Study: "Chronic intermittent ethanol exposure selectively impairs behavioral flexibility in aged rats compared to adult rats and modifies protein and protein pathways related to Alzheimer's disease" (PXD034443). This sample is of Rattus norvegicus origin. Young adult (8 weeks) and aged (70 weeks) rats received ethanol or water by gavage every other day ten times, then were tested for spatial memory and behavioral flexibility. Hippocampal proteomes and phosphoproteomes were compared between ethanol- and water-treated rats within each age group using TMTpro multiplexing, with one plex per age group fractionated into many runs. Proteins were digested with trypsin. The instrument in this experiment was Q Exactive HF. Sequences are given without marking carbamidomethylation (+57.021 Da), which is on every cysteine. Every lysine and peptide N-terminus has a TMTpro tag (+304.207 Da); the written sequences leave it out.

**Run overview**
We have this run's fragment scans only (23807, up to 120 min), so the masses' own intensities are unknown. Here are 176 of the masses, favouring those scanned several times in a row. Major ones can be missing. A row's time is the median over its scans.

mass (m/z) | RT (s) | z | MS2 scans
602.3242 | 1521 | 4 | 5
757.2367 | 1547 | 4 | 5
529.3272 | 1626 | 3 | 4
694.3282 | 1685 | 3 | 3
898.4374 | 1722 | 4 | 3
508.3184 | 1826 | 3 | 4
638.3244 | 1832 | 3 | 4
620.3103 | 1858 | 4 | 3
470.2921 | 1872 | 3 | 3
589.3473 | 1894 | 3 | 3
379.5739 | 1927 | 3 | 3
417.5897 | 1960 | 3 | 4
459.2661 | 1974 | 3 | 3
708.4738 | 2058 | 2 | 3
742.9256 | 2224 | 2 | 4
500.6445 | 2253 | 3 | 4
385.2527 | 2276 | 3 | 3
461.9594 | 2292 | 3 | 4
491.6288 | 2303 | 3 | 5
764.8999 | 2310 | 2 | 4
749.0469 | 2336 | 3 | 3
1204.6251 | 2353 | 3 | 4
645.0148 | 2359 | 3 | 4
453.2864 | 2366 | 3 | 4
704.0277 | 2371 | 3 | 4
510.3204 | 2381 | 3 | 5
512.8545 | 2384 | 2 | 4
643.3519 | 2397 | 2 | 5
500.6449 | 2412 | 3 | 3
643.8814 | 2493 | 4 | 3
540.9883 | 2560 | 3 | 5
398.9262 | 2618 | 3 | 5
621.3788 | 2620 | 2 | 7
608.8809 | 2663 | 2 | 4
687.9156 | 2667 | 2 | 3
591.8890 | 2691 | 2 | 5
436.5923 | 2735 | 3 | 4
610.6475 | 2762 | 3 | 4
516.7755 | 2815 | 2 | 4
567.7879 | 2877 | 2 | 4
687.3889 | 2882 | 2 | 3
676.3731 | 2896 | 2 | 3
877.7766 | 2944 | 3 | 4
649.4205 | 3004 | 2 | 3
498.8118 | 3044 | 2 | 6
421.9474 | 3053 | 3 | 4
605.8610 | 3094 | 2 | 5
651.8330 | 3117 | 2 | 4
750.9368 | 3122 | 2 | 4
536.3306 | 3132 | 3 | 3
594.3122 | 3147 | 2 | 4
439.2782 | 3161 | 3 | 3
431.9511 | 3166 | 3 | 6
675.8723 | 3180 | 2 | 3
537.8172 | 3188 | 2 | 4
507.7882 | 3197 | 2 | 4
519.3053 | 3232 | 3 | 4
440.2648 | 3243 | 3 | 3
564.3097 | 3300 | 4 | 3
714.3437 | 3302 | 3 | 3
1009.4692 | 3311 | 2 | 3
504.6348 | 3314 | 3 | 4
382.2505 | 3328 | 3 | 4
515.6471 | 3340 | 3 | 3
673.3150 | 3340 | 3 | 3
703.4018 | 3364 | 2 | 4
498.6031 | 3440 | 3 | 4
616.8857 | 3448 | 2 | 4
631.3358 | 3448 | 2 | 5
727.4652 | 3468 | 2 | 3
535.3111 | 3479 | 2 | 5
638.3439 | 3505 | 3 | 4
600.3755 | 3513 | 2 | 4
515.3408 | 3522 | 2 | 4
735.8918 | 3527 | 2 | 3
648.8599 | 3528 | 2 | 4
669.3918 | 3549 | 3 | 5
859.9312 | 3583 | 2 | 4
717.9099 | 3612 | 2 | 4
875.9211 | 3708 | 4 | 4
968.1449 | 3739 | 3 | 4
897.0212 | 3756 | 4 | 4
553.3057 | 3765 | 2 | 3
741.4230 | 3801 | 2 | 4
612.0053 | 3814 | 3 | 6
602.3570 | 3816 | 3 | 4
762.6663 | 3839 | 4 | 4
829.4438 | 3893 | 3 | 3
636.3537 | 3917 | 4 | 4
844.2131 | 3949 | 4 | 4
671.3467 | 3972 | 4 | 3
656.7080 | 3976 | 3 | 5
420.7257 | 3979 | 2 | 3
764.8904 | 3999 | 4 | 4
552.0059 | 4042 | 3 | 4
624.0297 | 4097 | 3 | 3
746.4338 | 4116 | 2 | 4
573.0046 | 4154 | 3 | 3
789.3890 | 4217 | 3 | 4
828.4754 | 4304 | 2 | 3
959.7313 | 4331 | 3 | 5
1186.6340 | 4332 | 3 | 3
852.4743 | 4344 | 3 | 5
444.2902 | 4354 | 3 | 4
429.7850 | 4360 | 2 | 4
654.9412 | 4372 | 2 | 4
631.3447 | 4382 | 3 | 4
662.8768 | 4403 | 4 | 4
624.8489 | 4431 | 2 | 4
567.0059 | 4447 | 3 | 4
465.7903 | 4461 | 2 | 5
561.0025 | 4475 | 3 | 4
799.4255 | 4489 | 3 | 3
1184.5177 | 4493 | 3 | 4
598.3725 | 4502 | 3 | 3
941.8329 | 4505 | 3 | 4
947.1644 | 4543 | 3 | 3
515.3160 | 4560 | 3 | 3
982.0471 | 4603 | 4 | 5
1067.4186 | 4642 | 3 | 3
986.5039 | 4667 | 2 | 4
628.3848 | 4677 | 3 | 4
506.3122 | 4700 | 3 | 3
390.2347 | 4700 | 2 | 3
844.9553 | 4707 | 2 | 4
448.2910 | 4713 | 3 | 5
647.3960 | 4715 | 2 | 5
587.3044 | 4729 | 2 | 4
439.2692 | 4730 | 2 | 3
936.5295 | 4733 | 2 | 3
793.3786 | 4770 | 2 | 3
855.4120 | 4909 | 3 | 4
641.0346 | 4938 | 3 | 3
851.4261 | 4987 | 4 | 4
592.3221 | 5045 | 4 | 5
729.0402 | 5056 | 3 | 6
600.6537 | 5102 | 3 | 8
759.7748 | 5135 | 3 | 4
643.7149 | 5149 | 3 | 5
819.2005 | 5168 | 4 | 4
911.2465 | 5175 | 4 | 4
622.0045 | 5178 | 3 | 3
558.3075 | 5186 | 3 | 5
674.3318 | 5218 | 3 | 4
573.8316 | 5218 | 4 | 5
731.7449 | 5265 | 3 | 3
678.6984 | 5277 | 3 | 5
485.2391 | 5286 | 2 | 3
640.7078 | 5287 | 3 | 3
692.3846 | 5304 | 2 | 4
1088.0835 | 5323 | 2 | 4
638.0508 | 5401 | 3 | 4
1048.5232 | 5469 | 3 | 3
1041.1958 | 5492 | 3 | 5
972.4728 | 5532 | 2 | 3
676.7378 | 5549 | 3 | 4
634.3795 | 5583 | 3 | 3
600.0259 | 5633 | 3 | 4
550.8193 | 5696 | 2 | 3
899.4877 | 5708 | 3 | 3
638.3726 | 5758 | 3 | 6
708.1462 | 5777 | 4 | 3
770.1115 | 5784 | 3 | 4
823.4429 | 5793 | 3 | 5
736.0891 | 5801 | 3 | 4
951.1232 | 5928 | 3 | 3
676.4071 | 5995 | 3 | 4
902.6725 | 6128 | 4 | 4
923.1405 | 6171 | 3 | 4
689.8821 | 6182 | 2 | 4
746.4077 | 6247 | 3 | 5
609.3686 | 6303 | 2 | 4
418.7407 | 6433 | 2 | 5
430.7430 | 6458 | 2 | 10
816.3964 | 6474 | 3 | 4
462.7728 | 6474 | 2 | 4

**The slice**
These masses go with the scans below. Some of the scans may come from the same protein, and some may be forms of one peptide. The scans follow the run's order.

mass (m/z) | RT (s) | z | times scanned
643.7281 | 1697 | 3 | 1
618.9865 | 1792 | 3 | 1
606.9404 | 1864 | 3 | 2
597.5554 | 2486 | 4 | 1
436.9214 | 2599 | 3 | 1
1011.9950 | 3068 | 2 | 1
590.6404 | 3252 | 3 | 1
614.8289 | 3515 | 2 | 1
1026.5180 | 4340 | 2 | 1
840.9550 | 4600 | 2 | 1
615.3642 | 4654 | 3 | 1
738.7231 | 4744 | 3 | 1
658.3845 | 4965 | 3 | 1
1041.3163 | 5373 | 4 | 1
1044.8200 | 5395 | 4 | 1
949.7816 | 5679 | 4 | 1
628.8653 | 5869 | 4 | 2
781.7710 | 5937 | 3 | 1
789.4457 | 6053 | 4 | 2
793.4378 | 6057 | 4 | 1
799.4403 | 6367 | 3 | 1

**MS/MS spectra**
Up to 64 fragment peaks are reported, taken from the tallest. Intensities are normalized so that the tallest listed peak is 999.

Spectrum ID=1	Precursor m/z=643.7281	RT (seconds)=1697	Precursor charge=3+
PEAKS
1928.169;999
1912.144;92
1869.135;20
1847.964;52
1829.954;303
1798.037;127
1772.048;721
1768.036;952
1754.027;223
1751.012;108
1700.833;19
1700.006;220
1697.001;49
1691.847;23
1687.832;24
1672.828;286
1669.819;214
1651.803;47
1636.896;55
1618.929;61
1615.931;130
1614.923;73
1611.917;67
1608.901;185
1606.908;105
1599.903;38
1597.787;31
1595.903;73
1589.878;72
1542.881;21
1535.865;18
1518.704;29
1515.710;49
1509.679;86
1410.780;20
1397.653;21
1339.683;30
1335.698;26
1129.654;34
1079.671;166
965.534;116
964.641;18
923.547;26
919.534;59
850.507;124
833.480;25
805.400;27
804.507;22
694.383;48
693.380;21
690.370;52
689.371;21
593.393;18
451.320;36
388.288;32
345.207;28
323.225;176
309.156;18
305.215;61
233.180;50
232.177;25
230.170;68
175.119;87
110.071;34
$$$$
Fragment annotation: 175.119 [y1+ +R], 850.507 [y4+ +KNE], 965.534 [y5+ +N(+0.98)], 964.641 [b3+ +NLK], 1079.671 [b4+ +N(+0.98)], 833.480 [y4-NH3+], 804.507 [b6-H2O++], 305.215 [cleaved tag]
Best candidate: NLKN(+0.98)KNER
Posterior probability: 40%
Protein: Sodium/potassium-transporting ATPase subunit beta-3 (Atp1b3, Q63377), if the peptide is right

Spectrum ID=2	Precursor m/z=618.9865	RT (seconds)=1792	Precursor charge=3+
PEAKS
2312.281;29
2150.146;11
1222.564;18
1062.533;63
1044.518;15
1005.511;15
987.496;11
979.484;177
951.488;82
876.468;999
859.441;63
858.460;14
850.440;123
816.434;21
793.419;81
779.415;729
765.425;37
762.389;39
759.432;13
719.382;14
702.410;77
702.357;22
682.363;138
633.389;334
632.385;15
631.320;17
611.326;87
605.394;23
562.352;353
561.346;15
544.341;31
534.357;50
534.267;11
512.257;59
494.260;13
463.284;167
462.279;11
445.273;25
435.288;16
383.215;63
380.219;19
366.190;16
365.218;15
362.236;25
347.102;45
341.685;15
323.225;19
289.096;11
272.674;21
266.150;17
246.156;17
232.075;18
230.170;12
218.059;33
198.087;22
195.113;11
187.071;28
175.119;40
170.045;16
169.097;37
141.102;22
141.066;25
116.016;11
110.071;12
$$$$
Fragment annotation: 175.119 [y1+ +R], 246.156 [y2+ +A], 383.215 [y3+ +H], 512.257 [y4+ +E], 611.326 [y5+ +V], 682.363 [y6+ +A], 341.685 [y6++], 779.415 [y7+ +P], 876.468 [y8+ +P], 1005.511 [y9+ +E], 1062.533 [y10+ +G], 1222.564 [y11+ +C], 362.236 [b1+ +G], 463.284 [b2+ +T], 562.352 [b3+ +V], 633.389 [b4+ +A], 793.419 [b5+ +C], 850.440 [b6+ +G], 979.484 [b7+ +E], 366.190 [y3-NH3+], 762.389 [y7-NH3+], 858.460 [y8-H2O+], 859.441 [y8-NH3+], 987.496 [y9-H2O+], 1044.518 [y10-H2O+], 445.273 [b2-H2O+], 544.341 [b3-H2O+], 435.288 [a2+], 534.357 [a3+], 605.394 [a4+], 765.425 [a5+], 951.488 [a7+], 141.102 [PA-CO internal], 169.097 [PA internal], 187.071 [GE internal], 195.113 [PP internal], 218.059 [CG internal], 232.075 [AC internal], 266.150 [PPA internal], 289.096 [ACG internal], 347.102 [CGE internal], 365.218 [PPAV internal], 494.260 [PPAVE internal], 534.267 [PAVEH internal], 631.320 [PPAVEH internal], 110.071 [H immonium]
Best candidate: GTVACGEPPAVEHAR
Posterior probability: 99%
Protein: Aggrecan core protein (Acan, P07897)

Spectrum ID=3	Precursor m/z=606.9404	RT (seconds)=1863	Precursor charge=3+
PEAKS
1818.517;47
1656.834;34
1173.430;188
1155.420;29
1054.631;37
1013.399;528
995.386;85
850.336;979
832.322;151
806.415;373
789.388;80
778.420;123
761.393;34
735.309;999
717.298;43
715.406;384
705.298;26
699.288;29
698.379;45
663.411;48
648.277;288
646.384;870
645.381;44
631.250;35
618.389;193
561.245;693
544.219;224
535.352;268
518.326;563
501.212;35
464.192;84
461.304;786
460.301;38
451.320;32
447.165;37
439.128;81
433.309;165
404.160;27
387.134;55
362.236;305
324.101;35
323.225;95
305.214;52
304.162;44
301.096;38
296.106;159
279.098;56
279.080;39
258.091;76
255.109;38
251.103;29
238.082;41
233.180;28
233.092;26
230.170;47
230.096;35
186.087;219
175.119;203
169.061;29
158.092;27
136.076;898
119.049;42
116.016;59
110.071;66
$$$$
Fragment annotation: 175.119 [y1+ +R], 304.162 [y2+ +E], 464.192 [y3+ +C], 561.245 [y4+ +P], 648.277 [y5+ +S], 735.309 [y6+ +S], 850.336 [y7+ +D], 1013.399 [y8+ +Y], 1173.430 [y9+ +C], 362.236 [b1+ +G], 461.304 [b2+ +V], 518.326 [b3+ +G], 646.384 [b4+ +Q], 806.415 [b5+ +C], 158.092 [y1-NH3+], 447.165 [y3-NH3+], 544.219 [y4-NH3+], 631.250 [y5-NH3+], 717.298 [y6-H2O+], 832.322 [y7-H2O+], 995.386 [y8-H2O+], 1155.420 [y9-H2O+], 789.388 [b5-NH3+], 433.309 [a2+], 618.389 [a4+], 778.420 [a5+], 186.087 [GQ internal], 230.096 [PC-CO internal], 251.103 [YD-CO internal], 258.091 [PC internal], 279.098 [YD internal], 296.106 [CY-CO internal], 324.101 [CY internal], 387.134 [PCE internal], 439.128 [CYD internal], 136.076 [Y immonium], 305.214 [cleaved tag]
Best candidate: GVGQCYDSSPCER
Posterior probability: 99%
Protein: Heparan sulfate proteoglycan 2 (Hspg2, F1LTJ5)

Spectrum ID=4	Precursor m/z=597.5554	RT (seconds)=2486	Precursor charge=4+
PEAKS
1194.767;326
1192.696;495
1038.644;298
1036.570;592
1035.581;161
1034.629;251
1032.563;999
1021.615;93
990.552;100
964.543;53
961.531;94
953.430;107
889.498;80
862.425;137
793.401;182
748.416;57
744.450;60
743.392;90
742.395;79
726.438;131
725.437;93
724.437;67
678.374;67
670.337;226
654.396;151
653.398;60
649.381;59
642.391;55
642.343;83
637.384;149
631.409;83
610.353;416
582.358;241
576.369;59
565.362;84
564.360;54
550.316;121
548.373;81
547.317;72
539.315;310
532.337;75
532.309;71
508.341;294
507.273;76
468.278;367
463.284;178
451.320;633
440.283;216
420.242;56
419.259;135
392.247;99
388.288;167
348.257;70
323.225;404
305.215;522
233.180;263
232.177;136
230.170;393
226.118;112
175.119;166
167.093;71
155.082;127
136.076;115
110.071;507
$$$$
Fragment annotation: 451.320 [y1+ +K], 508.341 [y2+ +G], 637.384 [y3+ +E], 990.552 [y7+], 392.247 [b1+ +S], 463.284 [b2+ +A], 550.316 [b3+ +S], 678.374 [b4+ +Q], 793.401 [b5+ +D], 953.430 [b6+ +C], 748.416 [y4-NH3+], 532.309 [b3-H2O+], 305.215 [cleaved tag]
Best candidate: SASQDCIETTPGAQEGK
Posterior probability: 99%
Protein: Amyloid-beta A4 precursor protein-binding family A member 2 (Apba2, O35431)

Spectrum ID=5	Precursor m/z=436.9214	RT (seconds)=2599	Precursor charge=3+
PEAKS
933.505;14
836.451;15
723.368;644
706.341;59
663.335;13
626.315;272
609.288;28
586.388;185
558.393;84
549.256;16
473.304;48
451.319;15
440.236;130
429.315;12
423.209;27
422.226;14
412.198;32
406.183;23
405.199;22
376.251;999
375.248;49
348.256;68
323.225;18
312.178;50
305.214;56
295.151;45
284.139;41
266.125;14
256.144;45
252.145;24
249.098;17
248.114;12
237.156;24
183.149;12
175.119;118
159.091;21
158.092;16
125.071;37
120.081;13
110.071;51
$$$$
Fragment annotation: 175.119 [y1+ +R], 312.178 [y2+ +H], 440.236 [y3+ +Q], 626.315 [y4+ +W], 723.368 [y5+ +P], 836.451 [y6+ +L], 933.505 [y7+ +P], 376.251 [b1+ +A], 473.304 [b2+ +P], 586.388 [b3+ +L], 158.092 [y1-NH3+], 295.151 [y2-NH3+], 422.226 [y3-H2O+], 423.209 [y3-NH3+], 609.288 [y4-NH3+], 706.341 [y5-NH3+], 348.256 [a1+], 558.393 [a3+], 256.144 [PW-CO internal], 266.125 [QH internal], 284.139 [PW internal], 412.198 [PWQ internal], 549.256 [PWQH internal], 110.071 [H immonium], 159.091 [W immonium], 305.214 [cleaved tag]
Best candidate: APLPWQHR
Posterior probability: 99%
Protein: Heparan sulfate proteoglycan 2 (Hspg2, F1LTJ5)

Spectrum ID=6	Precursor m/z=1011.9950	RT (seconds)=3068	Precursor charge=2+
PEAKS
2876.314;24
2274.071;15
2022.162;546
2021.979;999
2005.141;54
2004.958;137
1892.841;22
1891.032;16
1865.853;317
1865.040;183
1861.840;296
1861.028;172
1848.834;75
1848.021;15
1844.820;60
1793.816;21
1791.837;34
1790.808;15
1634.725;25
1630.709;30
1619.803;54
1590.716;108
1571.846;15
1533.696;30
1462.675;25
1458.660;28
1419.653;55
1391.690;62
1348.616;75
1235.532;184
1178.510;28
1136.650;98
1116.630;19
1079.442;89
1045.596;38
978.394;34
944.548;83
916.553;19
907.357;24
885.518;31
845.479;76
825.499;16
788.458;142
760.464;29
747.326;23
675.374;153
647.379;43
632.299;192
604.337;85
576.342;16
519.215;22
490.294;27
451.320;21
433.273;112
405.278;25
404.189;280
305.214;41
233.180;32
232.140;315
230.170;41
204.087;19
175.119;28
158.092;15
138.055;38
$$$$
Fragment annotation: 175.119 [y1+ +R], 232.140 [y2+ +G], 404.189 [y4+ +GD], 519.215 [y5+ +D], 632.299 [y6+ +I], 747.326 [y7+ +D], 907.357 [y8+ +C], 978.394 [y9+ +A], 1079.442 [y10+ +T], 1178.510 [y11+ +V], 1235.532 [y12+ +G], 1348.616 [y13+ +I], 1419.653 [y14+ +A], 1533.696 [y15+ +N], 1590.716 [y16+ +G], 433.273 [b1+ +Q], 490.294 [b2+ +G], 604.337 [b3+ +N], 675.374 [b4+ +A], 788.458 [b5+ +I], 845.479 [b6+ +G], 944.548 [b7+ +V], 1045.596 [b8+ +T], 1116.630 [b9+ +A], 1391.690 [b11+ +CD], 1619.803 [b13+ +ID], 1791.837 [b15+ +GD], 158.092 [y1-NH3+], 405.278 [a1+], 576.342 [a3+], 647.379 [a4+], 760.464 [a5+], 916.553 [a7+], 305.214 [cleaved tag]
Best candidate: QGNAIGVTACDIDGDGR
Posterior probability: 99%
Protein: Cartilage acidic protein 1 (Crtac1, A0A096MJG4)

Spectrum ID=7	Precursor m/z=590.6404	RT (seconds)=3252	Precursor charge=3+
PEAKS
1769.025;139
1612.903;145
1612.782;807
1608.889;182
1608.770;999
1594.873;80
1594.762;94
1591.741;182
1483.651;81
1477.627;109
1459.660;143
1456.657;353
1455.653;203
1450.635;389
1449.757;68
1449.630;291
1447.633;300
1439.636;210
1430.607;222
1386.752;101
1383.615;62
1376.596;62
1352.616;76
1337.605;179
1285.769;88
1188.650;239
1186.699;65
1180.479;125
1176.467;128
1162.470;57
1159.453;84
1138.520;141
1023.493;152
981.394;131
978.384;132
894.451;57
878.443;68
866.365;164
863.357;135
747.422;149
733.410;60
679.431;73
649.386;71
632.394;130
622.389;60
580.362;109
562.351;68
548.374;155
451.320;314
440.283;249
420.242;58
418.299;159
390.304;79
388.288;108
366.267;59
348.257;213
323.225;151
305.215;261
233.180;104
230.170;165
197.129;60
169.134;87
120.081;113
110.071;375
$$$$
Fragment annotation: 451.320 [y1+ +K], 580.362 [y2+ +E], 894.451 [y4+ +E(+21.98)Y], 1023.493 [y5+ +E], 1138.520 [y6+ +D], 1352.616 [y8+ +VD], 418.299 [b1+ +I], 632.394 [b3+ +VD], 747.422 [b4+ +D], 562.351 [y2-H2O+], 390.304 [a1+], 305.215 [cleaved tag]
Best candidate: IVDDEEYEK + a sodium ion in place of a proton (+21.982 Da) (site open)
Posterior probability: 40%
Protein: Sodium/calcium exchanger 2 (Slc8a2, P48768), if the peptide is right

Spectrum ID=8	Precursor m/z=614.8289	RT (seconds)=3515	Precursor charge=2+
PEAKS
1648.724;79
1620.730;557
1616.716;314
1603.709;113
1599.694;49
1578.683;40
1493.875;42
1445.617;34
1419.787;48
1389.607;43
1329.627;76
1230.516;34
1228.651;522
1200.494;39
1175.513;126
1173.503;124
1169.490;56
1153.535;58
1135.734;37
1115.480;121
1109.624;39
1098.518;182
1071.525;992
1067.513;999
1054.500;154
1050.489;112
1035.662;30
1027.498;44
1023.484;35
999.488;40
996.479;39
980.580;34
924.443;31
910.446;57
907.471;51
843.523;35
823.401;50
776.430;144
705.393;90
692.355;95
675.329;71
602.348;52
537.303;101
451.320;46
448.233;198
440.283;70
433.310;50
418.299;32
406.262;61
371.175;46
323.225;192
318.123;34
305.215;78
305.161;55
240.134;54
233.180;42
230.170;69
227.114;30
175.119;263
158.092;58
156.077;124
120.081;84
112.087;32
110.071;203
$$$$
Fragment annotation: 175.119 [y1+ +R], 692.355 [y6+], 823.401 [y7+ +M], 406.262 [b1+ +T], 537.303 [b2+ +M], 705.393 [b4+ +PA], 776.430 [b5+ +A], 907.471 [b6+ +M], 158.092 [y1-NH3+], 305.161 [y2-NH3+], 675.329 [y6-NH3+], 1228.651 [parent+], 112.087 [R-NH3 immonium], 120.081 [F immonium], 305.215 [cleaved tag]
Best candidate: TMPAAMFR
Posterior probability: 90%
Protein: Amyloid-beta A4 precursor protein-binding family A member 2 (Apba2, O35431)

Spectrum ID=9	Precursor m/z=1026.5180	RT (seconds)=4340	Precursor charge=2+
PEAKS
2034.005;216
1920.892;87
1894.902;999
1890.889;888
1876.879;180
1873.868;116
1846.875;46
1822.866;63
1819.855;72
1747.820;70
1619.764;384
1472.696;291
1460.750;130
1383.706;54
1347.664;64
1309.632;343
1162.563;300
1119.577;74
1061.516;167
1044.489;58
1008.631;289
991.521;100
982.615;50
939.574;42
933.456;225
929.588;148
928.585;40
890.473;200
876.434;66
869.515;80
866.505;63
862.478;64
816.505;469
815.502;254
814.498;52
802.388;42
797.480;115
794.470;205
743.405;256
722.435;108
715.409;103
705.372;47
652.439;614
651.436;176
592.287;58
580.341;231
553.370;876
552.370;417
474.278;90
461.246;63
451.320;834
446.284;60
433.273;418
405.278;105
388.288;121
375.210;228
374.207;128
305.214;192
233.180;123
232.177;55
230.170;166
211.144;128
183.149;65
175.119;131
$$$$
Fragment annotation: 175.119 [y1+ +R], 461.246 [y4+ +SQA], 592.287 [y5+ +M], 705.372 [y6+ +L], 876.434 [y8+ +GN], 933.456 [y9+ +G], 1061.516 [y10+ +Q], 1162.563 [y11+ +T], 1309.632 [y12+ +F], 1472.696 [y13+ +Y], 1619.764 [y14+ +F], 433.273 [b1+ +Q], 580.341 [b2+ +F], 743.405 [b3+ +Y], 890.473 [b4+ +F], 991.521 [b5+ +T], 1119.577 [b6+ +Q], 1347.664 [b9+ +GGN], 1460.750 [b10+ +L], 802.388 [y7-NH3+], 1044.489 [y10-NH3+], 405.278 [a1+], 715.409 [a3+], 862.478 [a4+], 305.214 [cleaved tag]
Best candidate: QFYFTQGGNLMSQAR
Posterior probability: 99%
Protein: Adaptor protein, phosphotyrosine interacting with PH domain and leucine zipper 1 (Appl1, A0ABK0M7T7)

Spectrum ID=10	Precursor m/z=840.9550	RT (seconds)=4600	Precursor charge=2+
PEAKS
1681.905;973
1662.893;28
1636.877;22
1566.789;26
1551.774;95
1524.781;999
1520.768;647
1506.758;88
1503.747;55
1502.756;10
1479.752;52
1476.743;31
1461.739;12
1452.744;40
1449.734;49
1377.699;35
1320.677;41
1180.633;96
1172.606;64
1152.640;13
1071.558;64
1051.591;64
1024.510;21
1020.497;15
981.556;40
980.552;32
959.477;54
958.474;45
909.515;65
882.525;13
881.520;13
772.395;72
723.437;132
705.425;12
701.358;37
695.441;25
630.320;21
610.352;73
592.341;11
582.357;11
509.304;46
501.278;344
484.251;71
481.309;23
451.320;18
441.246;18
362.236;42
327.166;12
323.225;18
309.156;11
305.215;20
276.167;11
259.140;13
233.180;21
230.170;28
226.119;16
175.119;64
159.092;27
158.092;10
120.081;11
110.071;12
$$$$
Fragment annotation: 175.119 [y1+ +R], 276.167 [y2+ +T], 501.278 [y5+ +PGA], 630.320 [y6+ +E], 701.358 [y7+ +A], 772.395 [y8+ +A], 958.474 [y9+ +W], 1071.558 [y10+ +L], 1172.606 [y11+ +T], 362.236 [b1+ +G], 509.304 [b2+ +F], 610.352 [b3+ +T], 723.437 [b4+ +L], 909.515 [b5+ +W], 980.552 [b6+ +A], 1051.591 [b7+ +A], 1180.633 [b8+ +E], 158.092 [y1-NH3+], 259.140 [y2-NH3+], 484.251 [y5-NH3+], 592.341 [b3-H2O+], 705.425 [b4-H2O+], 481.309 [a2+], 582.357 [a3+], 695.441 [a4+], 881.520 [a5+], 1152.640 [a8+], 226.119 [PGA internal], 327.166 [PGAT internal], 120.081 [F immonium], 159.092 [W immonium], 305.215 [cleaved tag], 882.525 [a5+ isotope], 959.477 [y9+ isotope]
Best candidate: GFTLWAAEPGATR
Posterior probability: 99%
Protein: Alpha-1-syntrophin (Snta1, A0A8J8Y1B9)

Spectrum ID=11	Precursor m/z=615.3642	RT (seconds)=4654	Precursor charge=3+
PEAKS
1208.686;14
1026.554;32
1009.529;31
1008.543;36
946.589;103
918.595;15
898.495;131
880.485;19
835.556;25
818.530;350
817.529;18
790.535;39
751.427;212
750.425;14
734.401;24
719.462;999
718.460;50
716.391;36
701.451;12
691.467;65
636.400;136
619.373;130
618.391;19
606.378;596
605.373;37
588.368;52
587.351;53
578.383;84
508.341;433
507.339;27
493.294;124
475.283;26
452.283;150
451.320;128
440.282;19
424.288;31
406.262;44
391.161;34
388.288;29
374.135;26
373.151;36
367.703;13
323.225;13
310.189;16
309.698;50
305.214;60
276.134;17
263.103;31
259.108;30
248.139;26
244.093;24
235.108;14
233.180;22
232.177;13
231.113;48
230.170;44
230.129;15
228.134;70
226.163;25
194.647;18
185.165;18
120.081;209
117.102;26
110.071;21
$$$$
Fragment annotation: 451.320 [y1+ +K], 226.163 [y1++], 508.341 [y2+ +G], 636.400 [y3+ +Q], 751.427 [y4+ +D], 898.495 [y5+ +F], 1026.554 [y6+ +Q], 406.262 [b1+ +T], 493.294 [b2+ +S], 606.378 [b3+ +L], 719.462 [b4+ +L], 818.530 [b5+ +V], 946.589 [b6+ +Q], 1208.686 [b8+ +FD], 618.391 [y3-H2O+], 619.373 [y3-NH3+], 310.189 [y3-NH3++], 734.401 [y4-NH3+], 367.703 [y4-NH3++], 880.485 [y5-H2O+], 1008.543 [y6-H2O+], 1009.529 [y6-NH3+], 475.283 [b2-H2O+], 588.368 [b3-H2O+], 701.451 [b4-H2O+], 578.383 [a3+], 691.467 [a4+], 790.535 [a5+], 918.595 [a6+], 228.134 [VQ internal], 235.108 [FD-CO internal], 244.093 [DQ internal], 248.139 [QF-CO internal], 263.103 [FD internal], 276.134 [QF internal], 391.161 [QFD internal], 120.081 [F immonium], 305.214 [cleaved tag]
Best candidate: TSLLVQFDQGK
Posterior probability: 99%
Protein: small monomeric GTPase (Rab37, A0A8I6ALE4)

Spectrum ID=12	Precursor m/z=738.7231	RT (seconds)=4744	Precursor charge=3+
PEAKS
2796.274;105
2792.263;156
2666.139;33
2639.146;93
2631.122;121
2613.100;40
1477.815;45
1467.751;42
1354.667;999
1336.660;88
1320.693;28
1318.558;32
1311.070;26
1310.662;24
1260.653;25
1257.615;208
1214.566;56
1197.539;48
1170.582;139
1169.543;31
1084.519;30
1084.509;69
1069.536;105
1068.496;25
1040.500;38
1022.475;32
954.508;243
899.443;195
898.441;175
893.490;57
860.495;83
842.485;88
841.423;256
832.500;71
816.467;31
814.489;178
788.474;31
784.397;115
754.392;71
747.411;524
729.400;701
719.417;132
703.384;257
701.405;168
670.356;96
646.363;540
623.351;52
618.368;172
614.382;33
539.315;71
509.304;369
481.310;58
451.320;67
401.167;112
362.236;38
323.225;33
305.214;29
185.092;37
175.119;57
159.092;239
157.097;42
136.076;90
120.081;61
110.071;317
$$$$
Fragment annotation: 175.119 [y1+ +R], 623.351 [y5+], 754.392 [y6+ +M], 841.423 [y7+ +S], 954.508 [y8+ +I], 1069.536 [y9+ +D], 1170.582 [y10+ +T], 1257.615 [y11+ +S], 1354.667 [y12+ +P], 1467.751 [y13+ +I], 362.236 [b1+ +G], 509.304 [b2+ +F], 646.363 [b3+ +H], 747.411 [b4+ +T], 860.495 [b5+ +I], 1260.653 [b9+], 1336.660 [y12-H2O+], 729.400 [b4-H2O+], 842.485 [b5-H2O+], 481.310 [a2+], 618.368 [a3+], 719.417 [a4+], 832.500 [a5+], 157.097 [PS-CO internal], 185.092 [PS internal], 401.167 [PSTD internal], 110.071 [H immonium], 120.081 [F immonium], 305.214 [cleaved tag]
Best candidate: GFHTIPSTDISMFTLSR
Posterior probability: 99%
Protein: Voltage-dependent calcium channel gamma-3 subunit (Cacng3, Q8VHX0)

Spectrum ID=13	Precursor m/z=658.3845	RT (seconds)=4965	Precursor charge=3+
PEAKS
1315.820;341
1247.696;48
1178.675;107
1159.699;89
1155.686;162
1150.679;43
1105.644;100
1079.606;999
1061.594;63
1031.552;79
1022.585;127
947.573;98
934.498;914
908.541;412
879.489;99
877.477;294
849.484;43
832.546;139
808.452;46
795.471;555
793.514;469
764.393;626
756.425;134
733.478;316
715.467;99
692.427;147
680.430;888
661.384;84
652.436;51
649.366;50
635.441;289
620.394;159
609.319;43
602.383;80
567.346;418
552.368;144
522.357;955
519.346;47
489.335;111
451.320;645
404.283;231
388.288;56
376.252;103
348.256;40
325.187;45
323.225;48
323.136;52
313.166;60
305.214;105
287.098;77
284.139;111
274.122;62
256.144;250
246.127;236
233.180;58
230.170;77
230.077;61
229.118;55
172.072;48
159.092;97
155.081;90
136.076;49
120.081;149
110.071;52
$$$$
Fragment annotation: 451.320 [y1+ +K], 522.357 [y2+ +A], 635.441 [y3+ +I], 795.471 [y4+ +C], 404.283 [b1+ +V], 567.346 [b2+ +Y], 680.430 [b3+ +L], 793.514 [b4+ +L], 908.541 [b5+ +D], 1022.585 [b6+ +N], 1079.606 [b7+ +G], 1178.675 [b8+ +V], 1061.594 [b7-H2O+], 652.436 [a3+], 1150.679 [a8+], 172.072 [NG internal], 229.118 [LD internal], 230.077 [DN internal], 246.127 [CI-CO internal], 274.122 [CI internal], 287.098 [DNG internal], 136.076 [Y immonium], 305.214 [cleaved tag]
Best candidate: VYLLDNGVCIAK
Posterior probability: 99%
Protein: Regulating synaptic membrane exocytosis protein 2 (Rims2, Q9JIS1)

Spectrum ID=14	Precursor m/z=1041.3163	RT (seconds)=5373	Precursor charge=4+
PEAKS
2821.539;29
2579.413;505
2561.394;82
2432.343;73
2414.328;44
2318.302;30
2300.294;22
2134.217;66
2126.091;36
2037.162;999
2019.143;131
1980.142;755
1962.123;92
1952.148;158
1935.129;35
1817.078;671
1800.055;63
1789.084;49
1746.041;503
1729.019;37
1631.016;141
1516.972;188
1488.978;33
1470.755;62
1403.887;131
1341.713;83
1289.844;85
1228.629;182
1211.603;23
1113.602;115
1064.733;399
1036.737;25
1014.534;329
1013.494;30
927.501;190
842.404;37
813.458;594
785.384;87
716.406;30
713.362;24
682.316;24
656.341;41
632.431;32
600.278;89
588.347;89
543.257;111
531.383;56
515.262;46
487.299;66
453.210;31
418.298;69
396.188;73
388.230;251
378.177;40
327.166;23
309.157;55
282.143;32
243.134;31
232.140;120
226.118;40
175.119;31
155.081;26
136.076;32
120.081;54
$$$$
Fragment annotation: 175.119 [y1+ +R], 232.140 [y2+ +G], 388.230 [y4+ +GV], 487.299 [y5+ +V], 588.347 [y6+ +T], 716.406 [y7+ +Q], 813.458 [y8+ +P], 927.501 [y9+ +N], 1014.534 [y10+ +S], 1113.602 [y11+ +V], 1228.629 [y12+ +D], 1341.713 [y13+ +I], 1470.755 [y14+ +E], 2126.091 [y20+], 418.298 [b1+ +L], 531.383 [b2+ +I], 632.431 [b3+ +T], 1064.733 [b4+ +K], 1289.844 [b6+ +PQ], 1403.887 [b7+ +N], 1516.972 [b8+ +L], 1631.016 [b9+ +N], 1746.041 [b10+ +D], 1817.078 [b11+ +A], 1980.142 [b12+ +Y], 2037.162 [b13+ +G], 2134.217 [b14+ +P], 2318.302 [b16+ +PS], 2432.343 [b17+ +N], 2579.413 [b18+ +F], 2821.539 [b20+ +LE], 1211.603 [y12-NH3+], 1729.019 [b10-NH3+], 1800.055 [b11-NH3+], 1962.123 [b12-H2O+], 2019.143 [b13-H2O+], 2300.294 [b16-H2O+], 2414.328 [b17-H2O+], 2561.394 [b18-H2O+], 1036.737 [a4+], 1488.978 [a8+], 1789.084 [a11+], 1952.148 [a12+], 155.081 [GP internal], 226.118 [PQ internal], 243.134 [LE internal], 282.143 [PPS internal], 309.157 [PQT-H2O internal], 327.166 [PQT internal], 396.188 [PPSN internal], 543.257 [PPSNF internal], 656.341 [PPSNFL internal], 682.316 [PQNLND internal], 120.081 [F immonium], 136.076 [Y immonium]
Best candidate: LITKPQNLNDAYGPPSNFLEIDVSNPQTVGVGR
Posterior probability: 99%
Protein: Sorting nexin-3 (Snx3, Q5U211)

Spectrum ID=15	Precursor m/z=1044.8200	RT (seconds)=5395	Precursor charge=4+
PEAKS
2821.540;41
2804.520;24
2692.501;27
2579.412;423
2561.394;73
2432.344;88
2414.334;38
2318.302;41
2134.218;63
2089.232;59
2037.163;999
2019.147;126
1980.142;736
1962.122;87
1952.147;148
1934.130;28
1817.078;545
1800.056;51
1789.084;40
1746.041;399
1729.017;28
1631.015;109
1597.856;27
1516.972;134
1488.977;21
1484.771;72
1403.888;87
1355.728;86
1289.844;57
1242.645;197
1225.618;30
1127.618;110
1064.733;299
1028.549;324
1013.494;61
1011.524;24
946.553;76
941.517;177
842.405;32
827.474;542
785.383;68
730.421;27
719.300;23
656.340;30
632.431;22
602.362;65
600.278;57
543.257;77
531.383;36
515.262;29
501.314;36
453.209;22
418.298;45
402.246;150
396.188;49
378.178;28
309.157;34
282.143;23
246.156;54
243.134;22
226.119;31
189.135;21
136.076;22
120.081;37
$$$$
Compared with scan 14, this peptide measures about 14.01 Da heavier. Recurring here: that scan's b11+, b12+, b13+, b14+, b16+, b17+, b18+ and b20+. Moved by the same mass: scan 14's y1+ to 189.135, y2+ to 246.156, y4+ to 402.246, y5+ to 501.314, y6+ to 602.362.
Fragment annotation: 189.135 [y1+ +R(+14.02)], 246.156 [y2+ +G], 402.246 [y4+ +GV], 501.314 [y5+ +V], 602.362 [y6+ +T], 730.421 [y7+ +Q], 827.474 [y8+ +P], 941.517 [y9+ +N], 1028.549 [y10+ +S], 1127.618 [y11+ +V], 1242.645 [y12+ +D], 1355.728 [y13+ +I], 1484.771 [y14+ +E], 1597.856 [y15+ +L], 418.298 [b1+ +L], 531.383 [b2+ +I], 632.431 [b3+ +T], 1064.733 [b4+ +K], 1289.844 [b6+ +PQ], 1403.888 [b7+ +N], 1516.972 [b8+ +L], 1631.015 [b9+ +N], 1746.041 [b10+ +D], 1817.078 [b11+ +A], 1980.142 [b12+ +Y], 2037.163 [b13+ +G], 2134.218 [b14+ +P], 2318.302 [b16+ +PS], 2432.344 [b17+ +N], 2579.412 [b18+ +F], 2692.501 [b19+ +L], 2821.540 [b20+ +E], 1011.524 [y10-NH3+], 1225.618 [y12-NH3+], 1729.017 [b10-NH3+], 1800.056 [b11-NH3+], 1962.122 [b12-H2O+], 2019.147 [b13-H2O+], 2414.334 [b17-H2O+], 2561.394 [b18-H2O+], 2804.520 [b20-NH3+], 1488.977 [a8+], 1789.084 [a11+], 1952.147 [a12+], 226.119 [PQ internal], 243.134 [LE internal], 282.143 [PPS internal], 396.188 [PPSN internal], 543.257 [PPSNF internal], 656.340 [PPSNFL internal], 120.081 [F immonium], 136.076 [Y immonium]
Best candidate: LITKPQNLNDAYGPPSNFLEIDVSNPQTVGVGR(+14.02)
Posterior probability: 90%
Protein: Sorting nexin-3 (Snx3, Q5U211)

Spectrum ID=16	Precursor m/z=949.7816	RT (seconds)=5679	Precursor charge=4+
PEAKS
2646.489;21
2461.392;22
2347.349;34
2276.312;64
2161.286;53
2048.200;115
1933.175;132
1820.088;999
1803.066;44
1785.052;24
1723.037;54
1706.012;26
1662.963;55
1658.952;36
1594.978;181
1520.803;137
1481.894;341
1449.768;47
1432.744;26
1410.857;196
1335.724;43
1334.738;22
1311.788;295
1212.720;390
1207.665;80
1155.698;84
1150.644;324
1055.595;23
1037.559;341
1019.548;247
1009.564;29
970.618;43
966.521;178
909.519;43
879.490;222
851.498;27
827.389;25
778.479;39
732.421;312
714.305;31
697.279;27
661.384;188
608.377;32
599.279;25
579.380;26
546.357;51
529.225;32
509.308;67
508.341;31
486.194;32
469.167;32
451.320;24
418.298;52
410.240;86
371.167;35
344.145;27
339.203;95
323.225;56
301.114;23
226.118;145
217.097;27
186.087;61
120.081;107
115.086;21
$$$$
Fragment annotation: none made
Best candidate: no peptide assigned

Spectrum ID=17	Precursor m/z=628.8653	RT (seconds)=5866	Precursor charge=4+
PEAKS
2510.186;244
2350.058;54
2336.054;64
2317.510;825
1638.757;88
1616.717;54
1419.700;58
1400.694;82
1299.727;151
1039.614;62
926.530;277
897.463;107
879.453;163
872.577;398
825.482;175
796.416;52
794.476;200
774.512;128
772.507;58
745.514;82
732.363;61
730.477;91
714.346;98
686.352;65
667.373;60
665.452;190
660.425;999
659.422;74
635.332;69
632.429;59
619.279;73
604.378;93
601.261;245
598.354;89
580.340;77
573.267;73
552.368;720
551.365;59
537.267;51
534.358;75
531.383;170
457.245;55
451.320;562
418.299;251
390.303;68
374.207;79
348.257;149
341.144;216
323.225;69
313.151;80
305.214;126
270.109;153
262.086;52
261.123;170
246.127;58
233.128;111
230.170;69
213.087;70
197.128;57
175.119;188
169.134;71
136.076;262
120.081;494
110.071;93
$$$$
Fragment annotation: 451.320 [y1+ +K], 552.368 [y2+ +T], 665.452 [y3+ +I], 825.482 [y4+ +C], 926.530 [y5+ +T], 1039.614 [y6+ +I], 1299.727 [y8+ +PY], 418.299 [b1+ +I], 531.383 [b2+ +I], 660.425 [b3+ +E], 872.577 [b5+ +LV], 534.358 [y2-H2O+], 390.303 [a1+], 632.429 [a3+], 169.134 [VP-CO internal], 197.128 [VP internal], 213.087 [PD internal], 233.128 [PY-CO internal], 261.123 [PY internal], 262.086 [TC internal], 270.109 [PDG internal], 341.144 [PDGA internal], 374.207 [PYI internal], 601.261 [PDGAPY internal], 136.076 [Y immonium], 305.214 [cleaved tag]
Best candidate: IIELVPDGAPYITCITK isolated at M+1
Posterior probability: 99%
Protein: Sodium/potassium-transporting ATPase subunit beta-3 (Atp1b3, Q63377)

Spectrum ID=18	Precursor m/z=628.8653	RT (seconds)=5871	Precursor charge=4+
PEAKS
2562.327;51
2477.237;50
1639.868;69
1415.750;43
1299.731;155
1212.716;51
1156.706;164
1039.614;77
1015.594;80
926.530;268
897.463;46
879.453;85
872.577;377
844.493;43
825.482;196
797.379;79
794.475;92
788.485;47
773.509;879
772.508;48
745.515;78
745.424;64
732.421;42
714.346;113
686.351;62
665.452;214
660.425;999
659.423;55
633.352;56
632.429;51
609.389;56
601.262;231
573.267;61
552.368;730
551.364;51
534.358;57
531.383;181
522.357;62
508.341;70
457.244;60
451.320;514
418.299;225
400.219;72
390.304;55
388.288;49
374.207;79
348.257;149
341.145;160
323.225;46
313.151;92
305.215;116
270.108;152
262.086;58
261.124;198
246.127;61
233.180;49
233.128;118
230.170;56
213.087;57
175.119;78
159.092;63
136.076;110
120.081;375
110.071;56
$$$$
Fragment annotation: 451.320 [y1+ +K], 552.368 [y2+ +T], 665.452 [y3+ +I], 825.482 [y4+ +C], 926.530 [y5+ +T], 1039.614 [y6+ +I], 1299.731 [y8+ +PY], 1639.868 [y12+], 418.299 [b1+ +I], 531.383 [b2+ +I], 660.425 [b3+ +E], 773.509 [b4+ +L], 872.577 [b5+ +V], 1212.716 [b9+], 534.358 [y2-H2O+], 390.304 [a1+], 632.429 [a3+], 745.515 [a4+], 213.087 [PD internal], 233.128 [PY-CO internal], 261.124 [PY internal], 262.086 [TC internal], 270.108 [PDG internal], 341.145 [PDGA internal], 374.207 [PYI internal], 601.262 [PDGAPY internal], 136.076 [Y immonium], 305.215 [cleaved tag]
Best candidate: IIELVPDGAPYITCITK isolated at M+1
Posterior probability: 99%
Protein: Sodium/potassium-transporting ATPase subunit beta-3 (Atp1b3, Q63377)

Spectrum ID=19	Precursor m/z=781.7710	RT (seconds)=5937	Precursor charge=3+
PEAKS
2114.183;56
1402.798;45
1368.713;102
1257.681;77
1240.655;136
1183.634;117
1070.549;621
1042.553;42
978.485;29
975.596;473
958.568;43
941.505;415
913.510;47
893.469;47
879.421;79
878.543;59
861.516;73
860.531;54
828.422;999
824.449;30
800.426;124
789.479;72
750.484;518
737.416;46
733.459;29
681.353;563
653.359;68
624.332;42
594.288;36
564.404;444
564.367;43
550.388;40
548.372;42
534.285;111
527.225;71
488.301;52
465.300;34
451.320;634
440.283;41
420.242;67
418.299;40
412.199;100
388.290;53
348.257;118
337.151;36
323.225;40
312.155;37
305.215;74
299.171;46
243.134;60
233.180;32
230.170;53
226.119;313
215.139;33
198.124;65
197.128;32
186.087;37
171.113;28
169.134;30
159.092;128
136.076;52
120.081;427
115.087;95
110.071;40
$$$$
Fragment annotation: 451.320 [y1+ +K], 564.404 [y2+ +L], 750.484 [y3+ +W], 878.543 [y4+ +Q], 975.596 [y5+ +P], 488.301 [y5++], 1402.798 [y9+], 420.242 [b1+ +D], 534.285 [b2+ +N], 681.353 [b3+ +F], 828.422 [b4+ +F], 941.505 [b5+ +I], 1070.549 [b6+ +E], 1183.634 [b7+ +L], 1240.655 [b8+ +G], 1368.713 [b9+ +Q], 733.459 [y3-NH3+], 860.531 [y4-H2O+], 861.516 [y4-NH3+], 958.568 [y5-NH3+], 653.359 [a3+], 800.426 [a4+], 913.510 [a5+], 1042.553 [a6+], 171.113 [LG internal], 186.087 [GQ internal], 198.124 [QP-CO internal], 215.139 [IE-CO internal], 226.119 [QP internal], 243.134 [IE internal], 299.171 [LGQ internal], 412.199 [PQW internal], 120.081 [F immonium], 159.092 [W immonium], 305.215 [cleaved tag]
Best candidate: DNFFIELGQPQWLK
Posterior probability: 99%
Protein: Sodium/calcium exchanger 2 (Slc8a2, P48768)

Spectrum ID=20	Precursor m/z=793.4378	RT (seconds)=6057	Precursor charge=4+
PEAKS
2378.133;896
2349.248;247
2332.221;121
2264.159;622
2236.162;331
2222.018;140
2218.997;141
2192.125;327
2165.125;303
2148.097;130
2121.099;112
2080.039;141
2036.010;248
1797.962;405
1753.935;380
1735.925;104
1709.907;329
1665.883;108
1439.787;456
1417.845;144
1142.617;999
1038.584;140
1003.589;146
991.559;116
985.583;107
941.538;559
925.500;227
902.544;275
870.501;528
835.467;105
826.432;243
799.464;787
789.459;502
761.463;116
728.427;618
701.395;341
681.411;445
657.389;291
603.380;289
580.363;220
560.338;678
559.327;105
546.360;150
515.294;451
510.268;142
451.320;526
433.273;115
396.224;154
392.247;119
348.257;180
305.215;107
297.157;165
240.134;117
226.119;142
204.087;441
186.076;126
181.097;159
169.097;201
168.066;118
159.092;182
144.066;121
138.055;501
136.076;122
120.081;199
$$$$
Fragment annotation: 451.320 [y1+ +K], 580.363 [y2+ +E], 681.411 [y3+ +T], 433.273 [b1+ +Q], 546.360 [b2+ +I], 603.380 [b3+ +G], 789.459 [b4+ +W], 902.544 [b5+ +L], 1003.589 [b6+ +T], 2080.039 [b17+], 2264.159 [b19+ +LA], 985.583 [b6-H2O+], 761.463 [a4+], 2236.162 [a19+], 159.092 [W immonium], 305.215 [cleaved tag]
Best candidate: QIGWLTEQLPSGGTAPTLALLTEK with a calcium ion in place of two protons (+37.947 Da); the site is not settled
Posterior probability: 40%
Protein: Alpha-1-syntrophin (Snta1, A0A8J8Y1B9), if the peptide is right

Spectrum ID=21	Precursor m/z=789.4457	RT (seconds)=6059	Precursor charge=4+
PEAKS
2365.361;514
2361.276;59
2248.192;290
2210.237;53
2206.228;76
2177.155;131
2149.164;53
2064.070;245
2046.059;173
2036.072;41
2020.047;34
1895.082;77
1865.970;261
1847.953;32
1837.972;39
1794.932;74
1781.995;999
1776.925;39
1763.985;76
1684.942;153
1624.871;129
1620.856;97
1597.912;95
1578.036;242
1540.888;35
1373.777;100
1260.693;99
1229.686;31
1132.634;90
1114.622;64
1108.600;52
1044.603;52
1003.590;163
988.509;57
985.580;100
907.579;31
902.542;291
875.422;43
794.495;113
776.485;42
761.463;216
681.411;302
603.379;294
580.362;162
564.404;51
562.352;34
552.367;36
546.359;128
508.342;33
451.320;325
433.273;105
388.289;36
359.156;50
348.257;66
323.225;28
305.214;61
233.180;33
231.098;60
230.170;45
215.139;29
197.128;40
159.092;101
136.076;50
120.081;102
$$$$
Fragment annotation: none made
Best candidate: none found

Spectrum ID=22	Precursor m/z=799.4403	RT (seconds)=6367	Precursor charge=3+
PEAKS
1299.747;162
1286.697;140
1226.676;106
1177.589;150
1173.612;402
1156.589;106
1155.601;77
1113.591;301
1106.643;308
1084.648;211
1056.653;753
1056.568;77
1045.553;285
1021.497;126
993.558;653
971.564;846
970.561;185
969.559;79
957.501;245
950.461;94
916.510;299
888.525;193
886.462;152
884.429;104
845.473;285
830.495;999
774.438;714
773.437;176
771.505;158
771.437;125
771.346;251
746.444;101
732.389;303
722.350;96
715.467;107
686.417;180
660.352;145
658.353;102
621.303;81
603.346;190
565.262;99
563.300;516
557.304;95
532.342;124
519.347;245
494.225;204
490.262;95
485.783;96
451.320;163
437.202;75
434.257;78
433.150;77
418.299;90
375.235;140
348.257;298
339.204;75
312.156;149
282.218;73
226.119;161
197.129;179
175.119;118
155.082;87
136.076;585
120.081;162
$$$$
Fragment annotation: 175.119 [y1+ +R], 621.303 [y5+], 722.350 [y6+ +T], 950.461 [y8+ +DL], 1021.497 [y9+ +A], 1177.589 [y11+ +GV], 418.299 [b1+ +I], 519.347 [b2+ +T], 715.467 [b4+ +PV], 830.495 [b5+ +D], 993.558 [b6+ +Y], 1106.643 [b7+ +L], 557.304 [y5-CH4SO+], 658.353 [y6-CH4SO+], 771.437 [y7-CH4SO+], 886.462 [y8-CH4SO+], 957.501 [y9-CH4SO+], 1056.568 [y10-CH4SO+], 1113.591 [y11-CH4SO+], 1226.676 [y12-CH4SO+], 312.156 [PVD internal], 136.076 [Y immonium]
Best candidate: ITPVDYLLGVADLTGELM(+15.99)R
Posterior probability: 99%
Protein: Translin-associated protein X (Tsnax, Q9JHB5)

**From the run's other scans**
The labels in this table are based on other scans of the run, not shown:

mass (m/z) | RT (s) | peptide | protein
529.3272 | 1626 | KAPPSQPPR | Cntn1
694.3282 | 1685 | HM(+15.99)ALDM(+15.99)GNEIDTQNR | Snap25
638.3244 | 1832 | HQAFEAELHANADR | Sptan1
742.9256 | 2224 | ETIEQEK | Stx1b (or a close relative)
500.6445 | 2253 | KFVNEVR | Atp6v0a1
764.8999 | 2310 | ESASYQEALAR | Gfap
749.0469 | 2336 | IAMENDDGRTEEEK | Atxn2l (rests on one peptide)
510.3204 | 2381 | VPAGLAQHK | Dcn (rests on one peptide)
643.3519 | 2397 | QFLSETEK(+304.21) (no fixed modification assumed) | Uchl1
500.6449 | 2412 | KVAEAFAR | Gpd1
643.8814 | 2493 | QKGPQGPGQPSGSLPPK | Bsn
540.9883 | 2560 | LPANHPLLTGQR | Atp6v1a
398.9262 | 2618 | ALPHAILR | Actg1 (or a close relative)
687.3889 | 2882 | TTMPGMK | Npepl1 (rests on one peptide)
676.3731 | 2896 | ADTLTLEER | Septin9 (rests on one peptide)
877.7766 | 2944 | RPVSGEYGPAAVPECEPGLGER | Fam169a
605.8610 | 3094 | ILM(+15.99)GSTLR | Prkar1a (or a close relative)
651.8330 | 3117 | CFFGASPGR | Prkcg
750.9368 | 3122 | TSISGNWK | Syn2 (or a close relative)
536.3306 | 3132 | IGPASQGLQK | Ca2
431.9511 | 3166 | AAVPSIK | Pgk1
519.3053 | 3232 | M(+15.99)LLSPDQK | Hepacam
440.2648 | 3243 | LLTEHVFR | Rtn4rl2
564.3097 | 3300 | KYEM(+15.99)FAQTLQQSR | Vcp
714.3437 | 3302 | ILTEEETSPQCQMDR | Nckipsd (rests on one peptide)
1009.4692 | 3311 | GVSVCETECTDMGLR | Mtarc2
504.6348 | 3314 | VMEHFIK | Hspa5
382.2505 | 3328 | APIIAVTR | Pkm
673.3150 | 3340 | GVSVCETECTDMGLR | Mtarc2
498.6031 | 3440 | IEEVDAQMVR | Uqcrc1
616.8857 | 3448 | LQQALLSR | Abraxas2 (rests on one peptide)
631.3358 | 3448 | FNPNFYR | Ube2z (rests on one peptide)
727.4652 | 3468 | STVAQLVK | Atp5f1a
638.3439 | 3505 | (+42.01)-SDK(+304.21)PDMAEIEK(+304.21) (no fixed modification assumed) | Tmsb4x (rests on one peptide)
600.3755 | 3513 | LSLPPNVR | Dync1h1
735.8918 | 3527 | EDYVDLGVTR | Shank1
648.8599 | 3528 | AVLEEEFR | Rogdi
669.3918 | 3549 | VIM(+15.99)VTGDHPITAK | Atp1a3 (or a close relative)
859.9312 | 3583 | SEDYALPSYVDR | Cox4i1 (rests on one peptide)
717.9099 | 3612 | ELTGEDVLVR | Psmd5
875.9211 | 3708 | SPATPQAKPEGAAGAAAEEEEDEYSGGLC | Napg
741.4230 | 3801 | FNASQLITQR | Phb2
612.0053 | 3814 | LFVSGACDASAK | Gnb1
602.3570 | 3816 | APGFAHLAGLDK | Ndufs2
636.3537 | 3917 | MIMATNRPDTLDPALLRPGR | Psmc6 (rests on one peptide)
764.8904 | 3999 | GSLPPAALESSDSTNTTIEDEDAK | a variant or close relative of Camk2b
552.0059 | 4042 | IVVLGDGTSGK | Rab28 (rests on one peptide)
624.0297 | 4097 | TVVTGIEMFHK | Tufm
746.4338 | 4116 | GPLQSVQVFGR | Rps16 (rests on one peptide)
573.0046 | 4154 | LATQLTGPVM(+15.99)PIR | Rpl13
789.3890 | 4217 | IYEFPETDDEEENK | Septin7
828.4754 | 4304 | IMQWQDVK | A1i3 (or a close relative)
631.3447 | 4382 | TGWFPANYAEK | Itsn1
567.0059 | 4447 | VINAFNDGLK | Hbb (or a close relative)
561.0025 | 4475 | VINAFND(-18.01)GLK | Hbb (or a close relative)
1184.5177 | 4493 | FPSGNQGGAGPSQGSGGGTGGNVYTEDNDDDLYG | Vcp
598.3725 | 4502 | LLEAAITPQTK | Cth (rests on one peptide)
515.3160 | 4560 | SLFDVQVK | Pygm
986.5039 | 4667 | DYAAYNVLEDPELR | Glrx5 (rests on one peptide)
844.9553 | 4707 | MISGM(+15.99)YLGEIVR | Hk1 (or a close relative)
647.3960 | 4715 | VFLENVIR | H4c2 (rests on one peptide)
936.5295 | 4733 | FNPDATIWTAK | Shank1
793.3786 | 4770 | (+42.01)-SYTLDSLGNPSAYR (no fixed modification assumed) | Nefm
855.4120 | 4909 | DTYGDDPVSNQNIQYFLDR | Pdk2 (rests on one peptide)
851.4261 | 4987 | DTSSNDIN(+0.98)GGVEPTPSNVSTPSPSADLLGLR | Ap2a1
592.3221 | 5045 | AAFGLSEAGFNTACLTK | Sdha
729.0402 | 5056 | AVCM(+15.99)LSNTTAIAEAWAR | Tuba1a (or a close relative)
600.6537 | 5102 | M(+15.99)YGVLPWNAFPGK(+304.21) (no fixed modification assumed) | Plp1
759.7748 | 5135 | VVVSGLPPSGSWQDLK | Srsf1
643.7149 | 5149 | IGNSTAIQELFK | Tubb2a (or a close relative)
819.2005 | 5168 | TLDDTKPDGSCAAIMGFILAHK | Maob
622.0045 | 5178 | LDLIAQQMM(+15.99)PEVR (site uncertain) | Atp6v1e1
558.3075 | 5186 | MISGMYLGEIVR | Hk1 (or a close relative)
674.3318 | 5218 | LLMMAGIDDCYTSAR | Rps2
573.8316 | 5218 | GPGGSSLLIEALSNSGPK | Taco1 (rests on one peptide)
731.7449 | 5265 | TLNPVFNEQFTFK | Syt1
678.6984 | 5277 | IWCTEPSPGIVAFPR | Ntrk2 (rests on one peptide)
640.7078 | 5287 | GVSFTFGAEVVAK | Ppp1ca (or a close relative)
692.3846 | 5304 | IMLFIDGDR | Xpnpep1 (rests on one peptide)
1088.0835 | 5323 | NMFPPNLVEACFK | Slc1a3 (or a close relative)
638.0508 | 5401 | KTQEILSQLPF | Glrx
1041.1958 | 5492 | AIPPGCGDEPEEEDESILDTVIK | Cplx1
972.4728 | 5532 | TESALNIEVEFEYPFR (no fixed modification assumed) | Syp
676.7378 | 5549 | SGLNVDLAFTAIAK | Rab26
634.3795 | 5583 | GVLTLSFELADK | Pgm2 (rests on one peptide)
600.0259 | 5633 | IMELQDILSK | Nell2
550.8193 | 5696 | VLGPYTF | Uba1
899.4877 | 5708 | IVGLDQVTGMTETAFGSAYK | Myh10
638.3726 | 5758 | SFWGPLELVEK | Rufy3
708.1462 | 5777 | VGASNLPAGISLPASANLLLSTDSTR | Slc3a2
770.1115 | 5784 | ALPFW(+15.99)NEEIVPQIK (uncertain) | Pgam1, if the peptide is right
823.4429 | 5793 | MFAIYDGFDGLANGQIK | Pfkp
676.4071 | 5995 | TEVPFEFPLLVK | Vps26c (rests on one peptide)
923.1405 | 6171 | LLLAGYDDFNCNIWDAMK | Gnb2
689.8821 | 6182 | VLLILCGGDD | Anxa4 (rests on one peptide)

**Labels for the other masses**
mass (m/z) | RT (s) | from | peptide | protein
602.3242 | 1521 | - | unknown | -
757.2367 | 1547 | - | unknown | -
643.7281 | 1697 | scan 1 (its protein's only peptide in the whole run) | NLKN(+0.98)KNER (only a guess) | Atp1b3, if the peptide is right (rests on one peptide)
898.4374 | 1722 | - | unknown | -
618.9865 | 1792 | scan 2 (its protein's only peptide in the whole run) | GTVACGEPPAVEHAR | Acan (rests on one peptide)
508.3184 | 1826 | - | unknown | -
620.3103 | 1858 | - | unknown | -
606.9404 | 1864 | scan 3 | GVGQCYDSSPCER | Hspg2
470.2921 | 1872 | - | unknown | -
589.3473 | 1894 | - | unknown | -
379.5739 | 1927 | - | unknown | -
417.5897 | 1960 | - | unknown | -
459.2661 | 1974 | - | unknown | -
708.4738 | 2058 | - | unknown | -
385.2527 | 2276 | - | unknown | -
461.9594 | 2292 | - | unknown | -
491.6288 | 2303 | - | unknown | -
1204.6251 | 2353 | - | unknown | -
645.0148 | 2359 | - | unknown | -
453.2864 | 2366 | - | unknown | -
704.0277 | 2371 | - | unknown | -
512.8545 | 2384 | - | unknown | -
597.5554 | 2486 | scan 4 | SASQDCIETTPGAQEGK | Apba2
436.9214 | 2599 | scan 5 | APLPWQHR | Hspg2
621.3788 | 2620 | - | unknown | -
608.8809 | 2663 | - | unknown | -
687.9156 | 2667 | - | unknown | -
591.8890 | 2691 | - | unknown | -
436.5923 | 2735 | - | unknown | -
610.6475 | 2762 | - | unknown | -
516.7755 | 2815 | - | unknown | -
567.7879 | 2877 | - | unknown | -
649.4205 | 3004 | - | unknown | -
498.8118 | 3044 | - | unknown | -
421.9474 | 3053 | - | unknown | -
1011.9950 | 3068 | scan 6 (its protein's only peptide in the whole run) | QGNAIGVTACDIDGDGR | Crtac1 (rests on one peptide)
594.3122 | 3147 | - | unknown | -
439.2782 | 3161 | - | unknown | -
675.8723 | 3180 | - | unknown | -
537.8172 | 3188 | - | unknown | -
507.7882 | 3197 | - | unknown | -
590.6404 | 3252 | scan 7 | IVDDEEYEK and a sodium ion in place of a proton (+21.982 Da), position not fixed by the fragments (only a guess) | Slc8a2, if the peptide is right
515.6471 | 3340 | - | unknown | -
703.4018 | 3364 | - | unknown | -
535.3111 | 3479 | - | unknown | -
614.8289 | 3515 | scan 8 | TMPAAMFR | Apba2
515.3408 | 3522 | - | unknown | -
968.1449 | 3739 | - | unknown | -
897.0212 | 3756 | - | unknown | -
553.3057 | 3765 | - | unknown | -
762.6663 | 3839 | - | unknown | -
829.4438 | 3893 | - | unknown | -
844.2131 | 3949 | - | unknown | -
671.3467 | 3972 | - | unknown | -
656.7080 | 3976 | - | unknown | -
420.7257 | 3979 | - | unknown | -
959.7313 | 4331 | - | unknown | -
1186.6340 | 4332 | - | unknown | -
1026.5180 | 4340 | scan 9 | QFYFTQGGNLMSQAR | Appl1
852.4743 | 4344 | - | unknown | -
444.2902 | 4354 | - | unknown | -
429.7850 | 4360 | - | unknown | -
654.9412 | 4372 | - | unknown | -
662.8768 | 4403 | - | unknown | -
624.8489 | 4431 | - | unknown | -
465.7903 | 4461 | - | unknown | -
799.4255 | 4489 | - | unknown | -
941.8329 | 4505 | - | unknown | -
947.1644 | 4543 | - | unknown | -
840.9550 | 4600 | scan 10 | GFTLWAAEPGATR | Snta1
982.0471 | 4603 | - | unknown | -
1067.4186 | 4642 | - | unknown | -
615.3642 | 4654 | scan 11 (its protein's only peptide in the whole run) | TSLLVQFDQGK | Rab37 (rests on one peptide)
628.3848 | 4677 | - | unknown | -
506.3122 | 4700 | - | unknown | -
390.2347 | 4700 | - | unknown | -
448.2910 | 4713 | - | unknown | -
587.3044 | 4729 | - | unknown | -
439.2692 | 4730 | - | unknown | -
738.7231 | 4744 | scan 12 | GFHTIPSTDISMFTLSR | Cacng3
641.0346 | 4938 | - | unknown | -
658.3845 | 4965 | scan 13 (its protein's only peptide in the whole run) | VYLLDNGVCIAK | Rims2 (rests on one peptide)
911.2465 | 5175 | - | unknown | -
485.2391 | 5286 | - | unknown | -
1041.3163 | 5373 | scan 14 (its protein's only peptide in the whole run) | LITKPQNLNDAYGPPSNFLEIDVSNPQTVGVGR | Snx3 (rests on one peptide)
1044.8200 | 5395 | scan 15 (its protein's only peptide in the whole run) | LITKPQNLNDAYGPPSNFLEIDVSNPQTVGVGR(+14.02) | Snx3 (rests on one peptide)
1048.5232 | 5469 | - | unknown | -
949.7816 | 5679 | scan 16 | unknown | -
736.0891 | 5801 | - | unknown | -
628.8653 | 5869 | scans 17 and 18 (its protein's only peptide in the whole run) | IIELVPDGAPYITCITK isolated at M+1 | Atp1b3 (rests on one peptide)
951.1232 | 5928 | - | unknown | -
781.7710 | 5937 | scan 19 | DNFFIELGQPQWLK | Slc8a2
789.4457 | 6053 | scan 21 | unknown | -
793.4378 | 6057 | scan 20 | QIGWLTEQLPSGGTAPTLALLTEK + a calcium ion in place of two protons (+37.947 Da) (site open) (only a guess) | Snta1, if the peptide is right
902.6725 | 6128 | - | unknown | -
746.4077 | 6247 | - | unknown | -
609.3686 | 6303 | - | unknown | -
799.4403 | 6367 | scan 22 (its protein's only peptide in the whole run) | ITPVDYLLGVADLTGELM(+15.99)R | Tsnax (rests on one peptide)
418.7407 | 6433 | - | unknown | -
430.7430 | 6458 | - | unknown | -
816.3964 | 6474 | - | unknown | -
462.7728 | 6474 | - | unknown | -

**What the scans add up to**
- Scans 3 and 5: 2 peptides of Heparan sulfate proteoglycan 2 (Hspg2, F1LTJ5). These scans cover residues 3262-3269 and 4116-4128 of its 4408 residues.
- Scans 4 and 8: 2 peptides of Amyloid-beta A4 precursor protein-binding family A member 2 (Apba2, O35431). These scans cover residues 479-495 and 732-739 of its 750 residues.